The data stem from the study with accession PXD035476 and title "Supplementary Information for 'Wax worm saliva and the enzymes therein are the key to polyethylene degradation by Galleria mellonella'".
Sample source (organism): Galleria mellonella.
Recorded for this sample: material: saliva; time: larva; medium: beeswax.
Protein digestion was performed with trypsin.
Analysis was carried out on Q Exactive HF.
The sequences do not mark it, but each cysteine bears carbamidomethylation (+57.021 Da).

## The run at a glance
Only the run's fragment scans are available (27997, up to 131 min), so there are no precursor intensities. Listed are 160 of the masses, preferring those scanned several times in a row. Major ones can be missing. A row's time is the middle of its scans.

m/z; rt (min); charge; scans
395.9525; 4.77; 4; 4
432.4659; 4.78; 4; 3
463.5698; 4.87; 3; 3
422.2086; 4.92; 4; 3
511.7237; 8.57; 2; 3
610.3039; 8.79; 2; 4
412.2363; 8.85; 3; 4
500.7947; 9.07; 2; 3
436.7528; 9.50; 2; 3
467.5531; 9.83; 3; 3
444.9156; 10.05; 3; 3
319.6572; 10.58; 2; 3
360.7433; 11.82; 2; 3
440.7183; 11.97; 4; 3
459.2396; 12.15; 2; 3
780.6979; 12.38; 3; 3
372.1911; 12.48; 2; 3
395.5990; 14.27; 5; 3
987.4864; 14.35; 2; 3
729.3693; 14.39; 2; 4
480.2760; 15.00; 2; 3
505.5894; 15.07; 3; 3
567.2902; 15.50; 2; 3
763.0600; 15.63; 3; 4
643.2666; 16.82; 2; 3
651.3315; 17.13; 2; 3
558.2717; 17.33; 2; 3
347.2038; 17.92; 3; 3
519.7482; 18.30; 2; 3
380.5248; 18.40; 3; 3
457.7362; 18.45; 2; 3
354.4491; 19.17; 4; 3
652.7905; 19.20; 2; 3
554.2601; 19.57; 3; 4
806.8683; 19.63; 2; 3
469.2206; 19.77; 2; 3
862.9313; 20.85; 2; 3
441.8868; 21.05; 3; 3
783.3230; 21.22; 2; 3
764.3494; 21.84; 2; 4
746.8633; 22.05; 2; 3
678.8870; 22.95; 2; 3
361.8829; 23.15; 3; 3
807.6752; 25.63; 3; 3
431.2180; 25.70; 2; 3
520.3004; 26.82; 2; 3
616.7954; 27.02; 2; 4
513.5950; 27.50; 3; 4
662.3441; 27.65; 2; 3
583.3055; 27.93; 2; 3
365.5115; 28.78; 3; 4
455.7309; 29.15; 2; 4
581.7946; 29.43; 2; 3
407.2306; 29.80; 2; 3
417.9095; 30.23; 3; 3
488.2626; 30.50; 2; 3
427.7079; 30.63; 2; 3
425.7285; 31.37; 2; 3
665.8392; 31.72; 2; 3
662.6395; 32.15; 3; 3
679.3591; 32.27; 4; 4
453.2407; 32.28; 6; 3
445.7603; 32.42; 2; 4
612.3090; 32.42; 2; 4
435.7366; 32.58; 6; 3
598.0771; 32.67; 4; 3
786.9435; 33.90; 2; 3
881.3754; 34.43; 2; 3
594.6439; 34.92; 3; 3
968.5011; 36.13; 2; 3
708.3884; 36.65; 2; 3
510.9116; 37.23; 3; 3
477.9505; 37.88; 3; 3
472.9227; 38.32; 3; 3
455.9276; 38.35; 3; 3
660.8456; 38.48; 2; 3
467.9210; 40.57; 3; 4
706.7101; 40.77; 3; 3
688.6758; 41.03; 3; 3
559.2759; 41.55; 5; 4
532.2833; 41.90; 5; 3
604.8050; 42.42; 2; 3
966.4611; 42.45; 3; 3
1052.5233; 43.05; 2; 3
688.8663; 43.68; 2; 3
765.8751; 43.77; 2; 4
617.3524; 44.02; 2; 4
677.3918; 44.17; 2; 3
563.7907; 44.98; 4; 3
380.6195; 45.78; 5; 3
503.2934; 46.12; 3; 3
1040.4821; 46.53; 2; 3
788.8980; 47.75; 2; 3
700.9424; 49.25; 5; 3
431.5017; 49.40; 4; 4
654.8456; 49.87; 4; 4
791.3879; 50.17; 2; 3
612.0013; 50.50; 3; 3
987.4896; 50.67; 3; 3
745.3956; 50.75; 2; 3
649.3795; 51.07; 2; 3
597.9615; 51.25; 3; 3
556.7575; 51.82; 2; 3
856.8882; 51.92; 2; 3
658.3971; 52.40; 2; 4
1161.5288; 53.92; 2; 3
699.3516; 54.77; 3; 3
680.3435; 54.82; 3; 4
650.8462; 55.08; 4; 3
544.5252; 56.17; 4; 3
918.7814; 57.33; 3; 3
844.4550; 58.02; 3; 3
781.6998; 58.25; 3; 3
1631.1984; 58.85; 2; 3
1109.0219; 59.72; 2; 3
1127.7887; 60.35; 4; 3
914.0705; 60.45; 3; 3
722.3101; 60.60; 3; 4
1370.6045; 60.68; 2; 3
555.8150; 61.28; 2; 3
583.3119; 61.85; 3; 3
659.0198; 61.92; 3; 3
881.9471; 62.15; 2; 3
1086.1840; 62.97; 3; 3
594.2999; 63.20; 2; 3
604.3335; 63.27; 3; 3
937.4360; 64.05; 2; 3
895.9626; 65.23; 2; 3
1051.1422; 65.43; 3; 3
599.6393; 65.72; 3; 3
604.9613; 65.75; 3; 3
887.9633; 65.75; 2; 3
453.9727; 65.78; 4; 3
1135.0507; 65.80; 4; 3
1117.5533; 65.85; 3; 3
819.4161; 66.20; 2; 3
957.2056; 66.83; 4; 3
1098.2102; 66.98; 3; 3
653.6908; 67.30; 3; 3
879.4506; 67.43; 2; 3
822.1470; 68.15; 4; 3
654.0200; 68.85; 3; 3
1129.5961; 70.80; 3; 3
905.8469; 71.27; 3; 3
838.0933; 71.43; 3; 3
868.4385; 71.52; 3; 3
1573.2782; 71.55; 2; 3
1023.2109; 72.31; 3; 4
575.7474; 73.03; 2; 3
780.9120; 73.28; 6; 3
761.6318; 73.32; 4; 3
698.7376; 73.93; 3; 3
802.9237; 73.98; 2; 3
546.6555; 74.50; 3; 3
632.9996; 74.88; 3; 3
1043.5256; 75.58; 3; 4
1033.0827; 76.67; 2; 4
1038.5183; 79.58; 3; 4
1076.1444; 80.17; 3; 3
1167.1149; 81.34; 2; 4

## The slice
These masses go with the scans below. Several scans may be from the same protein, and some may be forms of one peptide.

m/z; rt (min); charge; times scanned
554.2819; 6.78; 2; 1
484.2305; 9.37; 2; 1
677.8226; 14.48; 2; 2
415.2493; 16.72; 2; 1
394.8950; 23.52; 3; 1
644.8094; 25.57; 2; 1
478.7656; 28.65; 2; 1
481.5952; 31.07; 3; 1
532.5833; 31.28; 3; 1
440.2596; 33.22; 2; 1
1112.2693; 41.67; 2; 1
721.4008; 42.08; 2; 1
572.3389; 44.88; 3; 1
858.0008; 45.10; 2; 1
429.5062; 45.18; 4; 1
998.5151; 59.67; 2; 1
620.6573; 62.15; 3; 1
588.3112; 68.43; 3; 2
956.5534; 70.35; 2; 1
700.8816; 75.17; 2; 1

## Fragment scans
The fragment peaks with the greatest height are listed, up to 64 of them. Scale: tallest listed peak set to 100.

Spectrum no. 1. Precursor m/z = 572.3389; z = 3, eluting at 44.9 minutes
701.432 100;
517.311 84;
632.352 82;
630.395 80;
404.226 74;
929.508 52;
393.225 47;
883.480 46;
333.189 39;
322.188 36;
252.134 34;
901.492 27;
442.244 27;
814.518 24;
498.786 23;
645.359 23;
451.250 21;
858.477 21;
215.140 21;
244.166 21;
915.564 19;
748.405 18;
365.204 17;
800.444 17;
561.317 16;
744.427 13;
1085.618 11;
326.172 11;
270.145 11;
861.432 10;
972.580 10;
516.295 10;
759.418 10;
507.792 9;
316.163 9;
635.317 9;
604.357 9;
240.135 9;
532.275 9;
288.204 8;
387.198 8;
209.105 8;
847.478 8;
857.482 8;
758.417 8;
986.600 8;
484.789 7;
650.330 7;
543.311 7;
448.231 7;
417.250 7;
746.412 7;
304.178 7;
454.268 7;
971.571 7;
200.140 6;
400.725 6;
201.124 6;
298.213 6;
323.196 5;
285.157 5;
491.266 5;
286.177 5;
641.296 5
Match: ALHAPAAPATLALLAGTR - high
From: Uncharacterized protein LOC113509838 (LOC113509838, A0A6J1W8G3)
Peak identities: 333.189 y3, 404.226 y4, 517.311 y5, 630.395 y6, 701.432 y7, 814.518 y8, 915.564 y9, 986.600 y10, 322.188 b3, 393.225 b4, 561.317 b6, 632.352 b7, 365.204 b8 2+, 800.444 b9, 400.725 b9 2+, 901.492 b10, 451.250 b10 2+, 507.792 b11 2+, 1085.618 b12, 543.311 b12 2+, 316.163 y3-NH3, 387.198 y4-NH3, 304.178 b3-H2O, 883.480 b10-H2O, 442.244 b10-H2O 2+, 498.786 b11-H2O 2+, 604.357 a7, 209.105 internal-HA, 215.140 internal-TL, 240.135 internal-APA, 252.134 internal-PAT-H2O, 270.145 internal-PAT, 286.177 internal-ATL, 298.213 internal-LAL, 454.268 internal-PATLA

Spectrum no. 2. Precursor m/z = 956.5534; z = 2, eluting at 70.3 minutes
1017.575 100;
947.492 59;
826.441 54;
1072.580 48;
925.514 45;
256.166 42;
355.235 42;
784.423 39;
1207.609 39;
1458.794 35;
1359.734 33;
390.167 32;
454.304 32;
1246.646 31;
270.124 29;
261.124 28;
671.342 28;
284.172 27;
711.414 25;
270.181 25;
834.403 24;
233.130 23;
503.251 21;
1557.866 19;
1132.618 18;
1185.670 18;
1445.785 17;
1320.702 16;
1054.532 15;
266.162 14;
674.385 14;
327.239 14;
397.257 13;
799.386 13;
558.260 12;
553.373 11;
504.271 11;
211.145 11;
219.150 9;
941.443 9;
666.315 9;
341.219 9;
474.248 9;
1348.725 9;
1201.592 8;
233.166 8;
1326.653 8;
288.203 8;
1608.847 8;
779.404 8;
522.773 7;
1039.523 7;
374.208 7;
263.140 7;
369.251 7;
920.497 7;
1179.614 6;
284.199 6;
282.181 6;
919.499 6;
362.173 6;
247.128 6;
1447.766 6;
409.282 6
Match: ALAVVVLNDPFVAVSEIR - high
From: Uncharacterized protein LOC113509838 (LOC113509838, A0A6J1W8G3)
Peak identities: 288.203 y2, 674.385 y6, 1017.575 y9, 1246.646 y11, 1359.734 y12, 1458.794 y13, 1557.866 y14, 256.166 b3, 355.235 b4, 454.304 b5, 553.373 b6, 327.239 a4, 270.181 internal-AVV, 284.199 internal-LAV, 369.251 internal-AVVV

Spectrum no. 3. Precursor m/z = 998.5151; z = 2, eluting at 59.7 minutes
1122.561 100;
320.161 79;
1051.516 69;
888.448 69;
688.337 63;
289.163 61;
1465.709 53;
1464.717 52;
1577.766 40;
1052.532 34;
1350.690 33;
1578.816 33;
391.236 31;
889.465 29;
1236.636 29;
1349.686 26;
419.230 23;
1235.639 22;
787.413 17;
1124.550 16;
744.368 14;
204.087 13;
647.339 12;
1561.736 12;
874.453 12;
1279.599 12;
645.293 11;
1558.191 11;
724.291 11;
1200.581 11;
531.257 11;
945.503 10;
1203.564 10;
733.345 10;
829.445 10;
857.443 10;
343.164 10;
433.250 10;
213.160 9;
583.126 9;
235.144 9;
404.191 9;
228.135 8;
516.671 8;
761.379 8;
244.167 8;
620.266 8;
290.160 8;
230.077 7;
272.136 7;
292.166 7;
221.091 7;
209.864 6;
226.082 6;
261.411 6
Match: no peptide assigned

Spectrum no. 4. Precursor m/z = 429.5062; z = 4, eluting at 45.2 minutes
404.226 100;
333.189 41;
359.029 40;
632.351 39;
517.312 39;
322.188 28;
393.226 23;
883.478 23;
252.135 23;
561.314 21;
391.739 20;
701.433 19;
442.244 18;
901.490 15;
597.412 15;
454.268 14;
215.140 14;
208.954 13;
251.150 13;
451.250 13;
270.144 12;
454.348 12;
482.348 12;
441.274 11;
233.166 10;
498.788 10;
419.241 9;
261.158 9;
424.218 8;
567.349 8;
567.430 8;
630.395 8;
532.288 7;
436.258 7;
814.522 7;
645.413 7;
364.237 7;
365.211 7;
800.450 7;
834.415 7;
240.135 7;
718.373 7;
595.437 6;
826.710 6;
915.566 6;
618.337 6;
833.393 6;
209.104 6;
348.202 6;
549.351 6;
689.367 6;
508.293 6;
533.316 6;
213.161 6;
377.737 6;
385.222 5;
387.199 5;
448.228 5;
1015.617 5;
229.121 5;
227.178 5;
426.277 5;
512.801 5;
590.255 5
Same neutral mass as scan 1, at another charge and at about the same time. Shared peaks include that scan's b10 2+, y3, y4, y5, y6, y7, y8 and y9.
Match: ALHAPAAPATLALLAGTR - high
From: Uncharacterized protein LOC113509838 (LOC113509838, A0A6J1W8G3)
Peak identities: 333.189 y3, 404.226 y4, 517.312 y5, 630.395 y6, 701.433 y7, 814.522 y8, 915.566 y9, 322.188 b3, 393.226 b4, 561.314 b6, 632.351 b7, 365.211 b8 2+, 800.450 b9, 901.490 b10, 451.250 b10 2+, 387.199 y4-NH3, 883.478 b10-H2O, 442.244 b10-H2O 2+, 498.788 b11-H2O 2+, 209.104 internal-HA, 215.140 internal-TL, 227.178 internal-LL, 240.135 internal-APA, 251.150 internal-LH, 252.135 internal-PAT-H2O, 270.144 internal-PAT, 419.241 internal-LHAP, 454.268 internal-PATLA, 567.349 internal-PATLAL

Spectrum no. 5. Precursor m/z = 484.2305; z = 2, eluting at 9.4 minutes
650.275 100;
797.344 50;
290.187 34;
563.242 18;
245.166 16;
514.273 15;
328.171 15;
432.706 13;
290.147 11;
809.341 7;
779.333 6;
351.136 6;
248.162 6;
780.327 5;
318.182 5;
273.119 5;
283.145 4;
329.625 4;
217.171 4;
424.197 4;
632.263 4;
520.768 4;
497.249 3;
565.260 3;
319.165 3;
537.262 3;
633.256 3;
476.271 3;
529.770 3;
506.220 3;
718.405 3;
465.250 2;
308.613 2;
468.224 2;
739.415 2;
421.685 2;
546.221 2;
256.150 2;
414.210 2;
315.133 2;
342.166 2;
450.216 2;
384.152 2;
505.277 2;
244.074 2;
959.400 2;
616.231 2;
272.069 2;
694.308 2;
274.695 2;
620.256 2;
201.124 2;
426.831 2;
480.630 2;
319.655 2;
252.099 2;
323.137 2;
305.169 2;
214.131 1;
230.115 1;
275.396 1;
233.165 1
Match: no confident match

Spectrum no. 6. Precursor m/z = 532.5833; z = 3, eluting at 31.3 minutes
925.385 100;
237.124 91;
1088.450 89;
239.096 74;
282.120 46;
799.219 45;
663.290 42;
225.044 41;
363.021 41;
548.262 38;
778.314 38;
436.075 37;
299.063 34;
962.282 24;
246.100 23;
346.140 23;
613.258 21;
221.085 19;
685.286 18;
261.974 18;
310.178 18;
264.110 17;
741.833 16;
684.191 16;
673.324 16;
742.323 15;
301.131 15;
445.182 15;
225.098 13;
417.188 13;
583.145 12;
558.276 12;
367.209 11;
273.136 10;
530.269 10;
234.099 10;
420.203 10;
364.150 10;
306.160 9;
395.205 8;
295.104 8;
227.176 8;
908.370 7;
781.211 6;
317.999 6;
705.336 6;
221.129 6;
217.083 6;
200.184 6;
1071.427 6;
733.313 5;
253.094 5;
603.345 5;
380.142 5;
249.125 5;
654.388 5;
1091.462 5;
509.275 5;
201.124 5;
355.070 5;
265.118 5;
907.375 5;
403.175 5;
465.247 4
Match: LLGSHYFDDQNMR - high
From: Uncharacterized protein LOC113509838 (LOC113509838, A0A6J1W8G3)
Peak identities: 306.160 y2, 420.203 y3, 548.262 y4, 663.290 y5, 778.314 y6, 925.385 y7, 1088.450 y8, 613.258 y9 2+, 685.286 y11 2+, 741.833 y12 2+, 227.176 b2, 403.175 y3-NH3, 907.375 y7-H2O, 1071.427 y8-NH3, 733.313 y12-NH3 2+, 264.110 internal-GSH-H2O, 282.120 internal-GSH, 395.205 internal-LGSH, 445.182 internal-GSHY

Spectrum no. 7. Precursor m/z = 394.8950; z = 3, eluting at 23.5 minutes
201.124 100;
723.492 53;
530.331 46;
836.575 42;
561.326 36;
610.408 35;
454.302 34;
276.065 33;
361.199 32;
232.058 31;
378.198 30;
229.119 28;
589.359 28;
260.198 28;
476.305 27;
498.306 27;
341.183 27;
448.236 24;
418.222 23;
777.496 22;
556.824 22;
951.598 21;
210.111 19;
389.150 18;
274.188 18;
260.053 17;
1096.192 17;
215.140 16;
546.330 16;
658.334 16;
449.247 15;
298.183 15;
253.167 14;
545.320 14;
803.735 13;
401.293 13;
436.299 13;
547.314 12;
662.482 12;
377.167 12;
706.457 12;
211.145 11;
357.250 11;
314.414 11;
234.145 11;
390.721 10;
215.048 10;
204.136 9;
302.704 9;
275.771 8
Match: ACDLLRPPIK - high
From: Aminopeptidase W07G4.4 isoform X1 (LOC113509300, A0ABM3MNB8)
Peak identities: 260.198 y2, 357.250 y3, 454.302 y4, 610.408 y5, 723.492 y6, 836.575 y7, 951.598 y8, 476.305 y8 2+, 706.457 y6-NH3, 547.314 y9-H2O 2+, 389.150 internal-CDL, 498.306 internal-DLLR

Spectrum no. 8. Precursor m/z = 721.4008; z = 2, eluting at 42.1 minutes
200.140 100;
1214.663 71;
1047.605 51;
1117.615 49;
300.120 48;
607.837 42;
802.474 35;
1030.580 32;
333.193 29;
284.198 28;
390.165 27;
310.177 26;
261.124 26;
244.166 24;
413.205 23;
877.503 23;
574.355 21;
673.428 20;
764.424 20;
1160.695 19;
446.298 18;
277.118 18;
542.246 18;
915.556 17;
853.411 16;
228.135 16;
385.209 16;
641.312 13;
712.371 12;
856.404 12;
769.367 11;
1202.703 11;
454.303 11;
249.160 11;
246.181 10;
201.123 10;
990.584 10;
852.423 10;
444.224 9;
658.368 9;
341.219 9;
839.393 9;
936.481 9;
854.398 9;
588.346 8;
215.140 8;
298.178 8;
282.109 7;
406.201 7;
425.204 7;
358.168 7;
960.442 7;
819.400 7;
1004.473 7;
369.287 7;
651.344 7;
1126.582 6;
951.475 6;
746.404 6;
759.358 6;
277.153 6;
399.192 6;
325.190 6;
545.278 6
Match: NLPSDIEVQSIVK - high
From: Uncharacterized protein LOC116413071 (LOC116413071, A0A6J3BWM7)
Peak identities: 246.181 y2, 446.298 y4, 574.355 y5, 673.428 y6, 802.474 y7, 915.556 y8, 1030.580 y9, 1117.615 y10, 1214.663 y11, 607.837 y11 2+, 228.135 b2, 325.190 b3, 769.367 b7, 200.140 a2, 282.109 internal-PSD-H2O, 298.178 internal-LPS, 300.120 internal-PSD, 413.205 internal-LPSD, 542.246 internal-PSDIE, 641.312 internal-PSDIEV

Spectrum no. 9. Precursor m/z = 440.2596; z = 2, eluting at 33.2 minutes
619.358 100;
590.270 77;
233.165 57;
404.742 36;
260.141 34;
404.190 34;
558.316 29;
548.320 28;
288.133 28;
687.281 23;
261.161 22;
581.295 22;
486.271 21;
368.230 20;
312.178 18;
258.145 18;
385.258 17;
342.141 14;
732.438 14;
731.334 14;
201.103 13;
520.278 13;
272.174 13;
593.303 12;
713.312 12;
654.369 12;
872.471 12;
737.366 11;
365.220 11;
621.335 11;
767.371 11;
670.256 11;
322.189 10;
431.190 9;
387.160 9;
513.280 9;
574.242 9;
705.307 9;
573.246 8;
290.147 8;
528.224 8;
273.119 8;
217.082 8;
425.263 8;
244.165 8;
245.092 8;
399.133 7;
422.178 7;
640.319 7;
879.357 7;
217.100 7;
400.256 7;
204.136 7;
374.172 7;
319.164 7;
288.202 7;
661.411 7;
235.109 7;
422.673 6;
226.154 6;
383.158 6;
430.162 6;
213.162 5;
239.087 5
Match: FLAYPLR - high
From: Uncharacterized protein LOC113509838 (LOC113509838, A0A6J1W8G3)
Peak identities: 288.202 y2, 385.258 y3, 548.320 y4, 619.358 y5, 732.438 y6, 261.161 b2, 368.230 y3-NH3, 233.165 a2

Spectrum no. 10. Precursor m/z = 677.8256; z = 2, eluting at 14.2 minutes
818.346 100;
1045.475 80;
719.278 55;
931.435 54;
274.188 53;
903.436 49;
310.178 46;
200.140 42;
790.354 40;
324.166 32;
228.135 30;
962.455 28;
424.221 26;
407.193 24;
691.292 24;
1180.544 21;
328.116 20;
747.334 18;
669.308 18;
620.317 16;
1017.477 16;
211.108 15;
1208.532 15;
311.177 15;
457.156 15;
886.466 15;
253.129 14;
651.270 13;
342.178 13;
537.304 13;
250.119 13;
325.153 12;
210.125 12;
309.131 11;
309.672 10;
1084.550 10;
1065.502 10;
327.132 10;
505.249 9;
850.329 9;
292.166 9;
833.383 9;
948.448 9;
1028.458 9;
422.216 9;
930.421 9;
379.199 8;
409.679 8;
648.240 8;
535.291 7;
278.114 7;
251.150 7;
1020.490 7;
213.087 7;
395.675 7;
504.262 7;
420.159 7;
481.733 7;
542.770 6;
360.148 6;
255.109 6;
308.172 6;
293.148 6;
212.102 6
Match: DRDTCAVINYK - high
From: Uncharacterized protein LOC116413071 (LOC116413071, A0A6J3BWM7)
Peak identities: 310.178 y2, 424.221 y3, 537.304 y4, 620.317 y10 2+, 648.240 b5, 719.278 b6, 360.148 b6 2+, 818.346 b7, 409.679 b7 2+, 931.435 b8, 1045.475 b9, 1208.532 b10, 292.166 y2-H2O, 293.148 y2-NH3, 407.193 y3-NH3, 1065.502 y9-H2O, 255.109 b2-NH3, 1028.458 b9-NH3, 790.354 a7, 903.436 a8, 1017.477 a9, 1180.544 a10, 669.308 parent-NH3 2+, 200.140 internal-IN-CO, 228.135 internal-IN, 250.119 internal-NY-CO, 278.114 internal-NY

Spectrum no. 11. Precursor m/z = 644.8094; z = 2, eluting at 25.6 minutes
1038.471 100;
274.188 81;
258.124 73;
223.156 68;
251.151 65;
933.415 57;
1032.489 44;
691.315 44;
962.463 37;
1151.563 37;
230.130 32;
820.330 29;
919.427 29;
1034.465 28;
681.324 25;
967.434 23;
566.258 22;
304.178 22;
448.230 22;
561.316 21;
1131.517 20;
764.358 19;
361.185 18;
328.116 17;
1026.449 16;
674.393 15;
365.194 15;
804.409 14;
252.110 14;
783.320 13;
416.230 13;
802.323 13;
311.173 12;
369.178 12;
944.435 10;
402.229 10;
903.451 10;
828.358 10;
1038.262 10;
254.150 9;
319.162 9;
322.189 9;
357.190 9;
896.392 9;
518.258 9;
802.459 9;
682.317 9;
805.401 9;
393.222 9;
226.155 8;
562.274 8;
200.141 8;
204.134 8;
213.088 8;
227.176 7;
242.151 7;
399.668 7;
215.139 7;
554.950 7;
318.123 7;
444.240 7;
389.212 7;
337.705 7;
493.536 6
Match: HLAALCFDADR - high
From: Uncharacterized protein LOC113509838 (LOC113509838, A0A6J1W8G3)
Peak identities: 361.185 y3, 783.320 y6, 896.392 y7, 967.434 y8, 1038.471 y9, 1151.563 y10, 251.151 b2, 322.189 b3, 393.222 b4, 304.178 b3-H2O, 223.156 a2

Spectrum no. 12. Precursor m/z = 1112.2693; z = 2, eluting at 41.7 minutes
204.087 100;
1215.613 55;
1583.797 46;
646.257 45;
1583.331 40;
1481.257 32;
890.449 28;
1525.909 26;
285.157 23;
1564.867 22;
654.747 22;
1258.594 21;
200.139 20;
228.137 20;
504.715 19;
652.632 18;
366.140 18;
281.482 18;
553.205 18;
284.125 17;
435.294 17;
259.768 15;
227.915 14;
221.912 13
Match: unassigned

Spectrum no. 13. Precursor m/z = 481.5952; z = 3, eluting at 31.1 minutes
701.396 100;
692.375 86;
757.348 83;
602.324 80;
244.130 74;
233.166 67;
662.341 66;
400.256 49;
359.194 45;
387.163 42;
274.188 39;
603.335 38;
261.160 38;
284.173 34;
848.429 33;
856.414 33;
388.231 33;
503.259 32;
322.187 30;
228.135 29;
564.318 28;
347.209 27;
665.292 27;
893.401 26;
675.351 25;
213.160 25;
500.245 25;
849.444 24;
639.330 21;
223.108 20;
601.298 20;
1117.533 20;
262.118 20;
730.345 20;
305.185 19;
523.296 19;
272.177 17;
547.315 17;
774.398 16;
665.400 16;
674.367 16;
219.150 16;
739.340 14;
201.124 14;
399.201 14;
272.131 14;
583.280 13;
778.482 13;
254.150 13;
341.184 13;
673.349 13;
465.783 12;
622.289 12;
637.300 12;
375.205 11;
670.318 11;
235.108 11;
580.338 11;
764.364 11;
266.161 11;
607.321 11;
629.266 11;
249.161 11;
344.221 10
Match: no peptide assigned

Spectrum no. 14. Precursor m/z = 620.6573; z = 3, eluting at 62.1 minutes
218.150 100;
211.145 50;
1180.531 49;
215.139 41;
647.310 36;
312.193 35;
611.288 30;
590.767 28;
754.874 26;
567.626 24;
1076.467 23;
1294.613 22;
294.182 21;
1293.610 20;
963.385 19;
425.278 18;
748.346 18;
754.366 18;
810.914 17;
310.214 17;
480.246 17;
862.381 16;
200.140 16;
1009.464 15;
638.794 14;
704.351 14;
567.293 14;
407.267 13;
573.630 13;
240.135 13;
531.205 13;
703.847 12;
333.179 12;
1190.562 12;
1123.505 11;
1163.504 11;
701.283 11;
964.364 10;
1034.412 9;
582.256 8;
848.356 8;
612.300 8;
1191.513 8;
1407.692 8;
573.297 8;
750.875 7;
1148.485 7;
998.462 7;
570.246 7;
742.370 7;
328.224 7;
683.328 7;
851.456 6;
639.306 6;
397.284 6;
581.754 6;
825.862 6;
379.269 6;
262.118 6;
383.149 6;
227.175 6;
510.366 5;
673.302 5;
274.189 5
Match: AAPLTLLGNFNHMFDAK - high
From: Uncharacterized protein LOC113509838 (LOC113509838, A0A6J1W8G3)
Peak identities: 218.150 y2, 333.179 y3, 480.246 y4, 611.288 y5, 748.346 y6, 862.381 y7, 1009.464 y8, 1123.505 y9, 1180.531 y10, 590.767 y10 2+, 1293.610 y11, 647.310 y11 2+, 703.847 y12 2+, 754.366 y13 2+, 810.914 y14 2+, 573.297 y15 3+, 240.135 b3, 200.140 y2-H2O, 1163.504 y10-NH3, 581.754 y10-H2O 2+, 582.256 y10-NH3 2+, 638.794 y11-NH3 2+, 211.145 internal-PL, 215.139 internal-LT, 227.175 internal-LL, 262.118 internal-NF, 294.182 internal-PLT-H2O, 310.214 internal-LTL-H2O, 312.193 internal-PLT, 328.224 internal-LTL, 383.149 internal-NHM, 425.278 internal-PLTL, 531.205 internal-HMFD, 573.630 y15 3+ 13C, 704.351 y12 2+ 13C, 754.874 y13 2+ 13C, 1294.613 y11 13C

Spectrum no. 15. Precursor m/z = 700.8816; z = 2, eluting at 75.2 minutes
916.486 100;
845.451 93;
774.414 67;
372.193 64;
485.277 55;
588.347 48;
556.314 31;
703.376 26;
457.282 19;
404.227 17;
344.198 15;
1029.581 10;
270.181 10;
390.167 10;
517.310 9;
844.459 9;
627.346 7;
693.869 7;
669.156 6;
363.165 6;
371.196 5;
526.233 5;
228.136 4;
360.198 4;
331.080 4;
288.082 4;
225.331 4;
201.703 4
Match: unidentified

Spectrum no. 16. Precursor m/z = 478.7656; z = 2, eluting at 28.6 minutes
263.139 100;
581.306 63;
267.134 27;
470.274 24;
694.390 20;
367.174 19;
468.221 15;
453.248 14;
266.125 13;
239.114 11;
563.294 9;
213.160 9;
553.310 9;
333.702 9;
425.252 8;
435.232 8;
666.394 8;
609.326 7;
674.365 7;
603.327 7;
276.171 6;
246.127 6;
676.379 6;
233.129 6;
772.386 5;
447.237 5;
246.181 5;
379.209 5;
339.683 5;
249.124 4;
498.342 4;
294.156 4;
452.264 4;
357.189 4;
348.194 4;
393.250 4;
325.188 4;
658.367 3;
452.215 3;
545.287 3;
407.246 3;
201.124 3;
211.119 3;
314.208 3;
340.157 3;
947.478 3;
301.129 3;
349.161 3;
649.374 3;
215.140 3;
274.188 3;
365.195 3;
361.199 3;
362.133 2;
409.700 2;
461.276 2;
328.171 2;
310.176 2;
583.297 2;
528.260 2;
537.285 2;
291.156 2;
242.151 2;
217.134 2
Match: not identified

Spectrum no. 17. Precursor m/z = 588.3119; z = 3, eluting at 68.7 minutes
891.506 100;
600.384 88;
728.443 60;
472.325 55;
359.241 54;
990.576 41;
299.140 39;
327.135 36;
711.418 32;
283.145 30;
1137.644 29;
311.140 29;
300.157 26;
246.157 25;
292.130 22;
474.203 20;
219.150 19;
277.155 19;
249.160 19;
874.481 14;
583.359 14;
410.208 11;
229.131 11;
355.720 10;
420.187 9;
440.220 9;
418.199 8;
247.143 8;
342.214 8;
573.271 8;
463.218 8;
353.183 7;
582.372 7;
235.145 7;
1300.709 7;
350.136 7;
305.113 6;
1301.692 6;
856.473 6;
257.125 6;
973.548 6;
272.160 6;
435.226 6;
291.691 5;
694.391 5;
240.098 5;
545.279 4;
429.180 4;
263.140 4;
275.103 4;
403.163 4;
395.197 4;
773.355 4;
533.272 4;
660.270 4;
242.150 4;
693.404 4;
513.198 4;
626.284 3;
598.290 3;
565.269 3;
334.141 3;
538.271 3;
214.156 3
Match: GEIYYFVYQQILAR - medium
Peak identities: 246.157 y2, 359.241 y3, 472.325 y4, 600.384 y5, 728.443 y6, 891.506 y7, 990.576 y8, 1137.644 y9, 1300.709 y10, 300.157 b3, 463.218 b4, 626.284 b5, 773.355 b6, 229.131 y2-NH3, 342.214 y3-NH3, 583.359 y5-NH3, 711.418 y6-NH3, 874.481 y7-NH3, 973.548 y8-NH3, 272.160 a3, 435.226 a4, 598.290 a5, 214.156 internal-QI-CO, 219.150 internal-FV-CO, 235.145 internal-VY-CO, 242.150 internal-QI, 247.143 internal-FV, 249.160 internal-IY-CO, 257.125 internal-QQ, 263.140 internal-VY, 277.155 internal-IY, 283.145 internal-YF-CO, 292.130 internal-YQ, 299.140 internal-YY-CO, 311.140 internal-YF, 327.135 internal-YY, 410.208 internal-YFV, 420.187 internal-YQQ, 440.220 internal-IYY, 474.203 internal-YYF, 533.272 internal-YQQI, 538.271 internal-FVYQ, 573.271 internal-YYFV

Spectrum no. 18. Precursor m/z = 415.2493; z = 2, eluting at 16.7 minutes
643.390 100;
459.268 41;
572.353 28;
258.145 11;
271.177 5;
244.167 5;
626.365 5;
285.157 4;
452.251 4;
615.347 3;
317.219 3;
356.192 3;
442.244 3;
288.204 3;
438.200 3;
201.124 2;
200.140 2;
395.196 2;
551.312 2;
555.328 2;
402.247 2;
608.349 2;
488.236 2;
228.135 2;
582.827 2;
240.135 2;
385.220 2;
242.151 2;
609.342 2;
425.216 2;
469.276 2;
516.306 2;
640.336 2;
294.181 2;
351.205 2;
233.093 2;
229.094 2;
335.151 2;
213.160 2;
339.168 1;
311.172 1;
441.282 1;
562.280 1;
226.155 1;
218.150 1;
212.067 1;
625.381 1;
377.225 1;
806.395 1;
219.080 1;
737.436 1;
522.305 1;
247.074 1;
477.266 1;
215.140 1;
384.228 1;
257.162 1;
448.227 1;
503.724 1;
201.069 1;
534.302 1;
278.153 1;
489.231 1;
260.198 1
Match: SVALGNLR - fairly high
From: Uncharacterized protein LOC113509838 (LOC113509838, A0A6J1W8G3)
Peak identities: 288.204 y2, 402.247 y3, 459.268 y4, 572.353 y5, 643.390 y6, 258.145 b3, 271.177 y2-NH3, 385.220 y3-NH3, 442.244 y4-NH3, 555.328 y5-NH3, 626.365 y6-NH3, 240.135 b3-H2O, 200.140 internal-NL-CO, 228.135 internal-NL, 242.151 internal-ALG, 285.157 internal-LGN, 356.192 internal-ALGN

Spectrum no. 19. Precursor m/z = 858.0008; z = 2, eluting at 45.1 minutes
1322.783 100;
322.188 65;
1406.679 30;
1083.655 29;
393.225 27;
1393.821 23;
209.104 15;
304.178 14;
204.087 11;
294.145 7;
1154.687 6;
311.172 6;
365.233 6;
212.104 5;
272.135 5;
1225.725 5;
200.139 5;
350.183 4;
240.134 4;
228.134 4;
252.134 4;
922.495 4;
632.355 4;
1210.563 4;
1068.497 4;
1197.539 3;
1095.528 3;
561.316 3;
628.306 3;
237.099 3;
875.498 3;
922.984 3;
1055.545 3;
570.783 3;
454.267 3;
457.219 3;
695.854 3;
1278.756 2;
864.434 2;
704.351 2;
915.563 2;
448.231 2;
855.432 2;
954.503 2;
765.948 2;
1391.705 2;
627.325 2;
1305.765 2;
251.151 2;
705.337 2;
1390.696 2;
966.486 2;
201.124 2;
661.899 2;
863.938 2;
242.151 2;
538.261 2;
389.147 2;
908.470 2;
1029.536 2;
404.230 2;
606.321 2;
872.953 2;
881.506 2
The same neutral mass as scan 1, at another charge and at about the same time. Recurring here: scan 1's b3, b4, b6, b7, y4 and y9.
Match: ALHAPAAPATLALLAGTR - fairly high
From: Uncharacterized protein LOC113509838 (LOC113509838, A0A6J1W8G3)
Peak identities: 404.230 y4, 915.563 y9, 1083.655 y11, 1154.687 y12, 1225.725 y13, 1322.783 y14, 661.899 y14 2+, 1393.821 y15, 765.948 y16 2+, 322.188 b3, 393.225 b4, 561.316 b6, 632.355 b7, 1305.765 y14-NH3, 304.178 b3-H2O, 365.233 a4, 209.104 internal-HA, 240.134 internal-APA, 242.151 internal-LAG, 251.151 internal-LH, 311.172 internal-APAA, 454.267 internal-PATLA

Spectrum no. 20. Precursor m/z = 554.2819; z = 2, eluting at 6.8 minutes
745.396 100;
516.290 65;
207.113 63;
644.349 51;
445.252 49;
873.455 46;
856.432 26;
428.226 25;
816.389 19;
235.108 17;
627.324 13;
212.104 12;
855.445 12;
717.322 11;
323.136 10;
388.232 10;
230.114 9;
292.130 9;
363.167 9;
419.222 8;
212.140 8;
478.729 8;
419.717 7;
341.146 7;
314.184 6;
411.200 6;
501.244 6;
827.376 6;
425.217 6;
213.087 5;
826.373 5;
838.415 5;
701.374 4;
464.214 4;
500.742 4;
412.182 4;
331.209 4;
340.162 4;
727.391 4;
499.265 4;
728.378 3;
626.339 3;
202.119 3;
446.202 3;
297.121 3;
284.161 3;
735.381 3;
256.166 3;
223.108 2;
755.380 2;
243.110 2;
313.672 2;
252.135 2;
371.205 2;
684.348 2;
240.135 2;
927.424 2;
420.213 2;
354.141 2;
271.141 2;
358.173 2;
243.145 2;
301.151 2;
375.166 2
Match: AYQTQAGGGVR - high
From: Uncharacterized protein LOC113509838 (LOC113509838, A0A6J1W8G3)
Peak identities: 331.209 y3, 388.232 y4, 445.252 y5, 516.290 y6, 644.349 y7, 745.396 y8, 873.455 y9, 235.108 b2, 363.167 b3, 464.214 b4, 314.184 y3-NH3, 371.205 y4-NH3, 428.226 y5-NH3, 499.265 y6-NH3, 627.324 y7-NH3, 727.391 y8-H2O, 855.445 y9-H2O, 856.432 y9-NH3, 446.202 b4-H2O, 207.113 a2, 202.119 internal-QT-CO, 212.104 internal-QT-H2O, 230.114 internal-QT, 243.110 internal-AGGG, 271.141 internal-GGGV, 292.130 internal-YQ, 301.151 internal-TQA, 340.162 internal-QTQ-H2O, 358.173 internal-QTQ

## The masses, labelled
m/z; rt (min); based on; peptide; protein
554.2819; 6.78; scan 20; AYQTQAGGGVR; Uncharacterized protein LOC113509838 (A0A6J1W8G3)
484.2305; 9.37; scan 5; unknown; -
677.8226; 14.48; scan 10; DRDTCAVINYK; Uncharacterized protein LOC116413071 (A0A6J3BWM7)
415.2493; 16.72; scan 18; SVALGNLR; Uncharacterized protein LOC113509838 (A0A6J1W8G3)
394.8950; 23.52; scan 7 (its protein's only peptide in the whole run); ACDLLRPPIK; Aminopeptidase W07G4.4 isoform X1 (A0ABM3MNB8) (rests on one peptide)
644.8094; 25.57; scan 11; HLAALCFDADR; Uncharacterized protein LOC113509838 (A0A6J1W8G3)
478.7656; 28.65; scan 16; unknown; -
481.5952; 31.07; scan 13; unknown; -
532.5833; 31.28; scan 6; LLGSHYFDDQNMR; Uncharacterized protein LOC113509838 (A0A6J1W8G3)
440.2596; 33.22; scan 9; FLAYPLR; Uncharacterized protein LOC113509838 (A0A6J1W8G3)
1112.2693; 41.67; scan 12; unknown; -
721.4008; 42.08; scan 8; NLPSDIEVQSIVK; Uncharacterized protein LOC116413071 (A0A6J3BWM7)
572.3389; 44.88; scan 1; ALHAPAAPATLALLAGTR; Uncharacterized protein LOC113509838 (A0A6J1W8G3)
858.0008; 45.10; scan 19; ALHAPAAPATLALLAGTR; Uncharacterized protein LOC113509838 (A0A6J1W8G3)
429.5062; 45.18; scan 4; ALHAPAAPATLALLAGTR; Uncharacterized protein LOC113509838 (A0A6J1W8G3)
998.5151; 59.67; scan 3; unknown; -
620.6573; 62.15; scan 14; AAPLTLLGNFNHMFDAK; Uncharacterized protein LOC113509838 (A0A6J1W8G3)
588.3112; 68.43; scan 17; GEIYYFVYQQILAR (uncertain); -
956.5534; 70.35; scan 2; ALAVVVLNDPFVAVSEIR; Uncharacterized protein LOC113509838 (A0A6J1W8G3)
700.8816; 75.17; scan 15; unknown; -

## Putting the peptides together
- Scans 1, 2, 4, 6, 9, 11, 14, 18, 19 and 20: 8 peptides of Uncharacterized protein LOC113509838 (LOC113509838, A0A6J1W8G3). These scans cover residues 68-74, 125-146, 169-185, 225-237, 251-258, 267-284 and 324-341 of its 409 residues.
- Scans 8 and 10: 2 peptides of Uncharacterized protein LOC116413071 (LOC116413071, A0A6J3BWM7). These scans cover residues 62-72 and 159-171 of its 190 residues.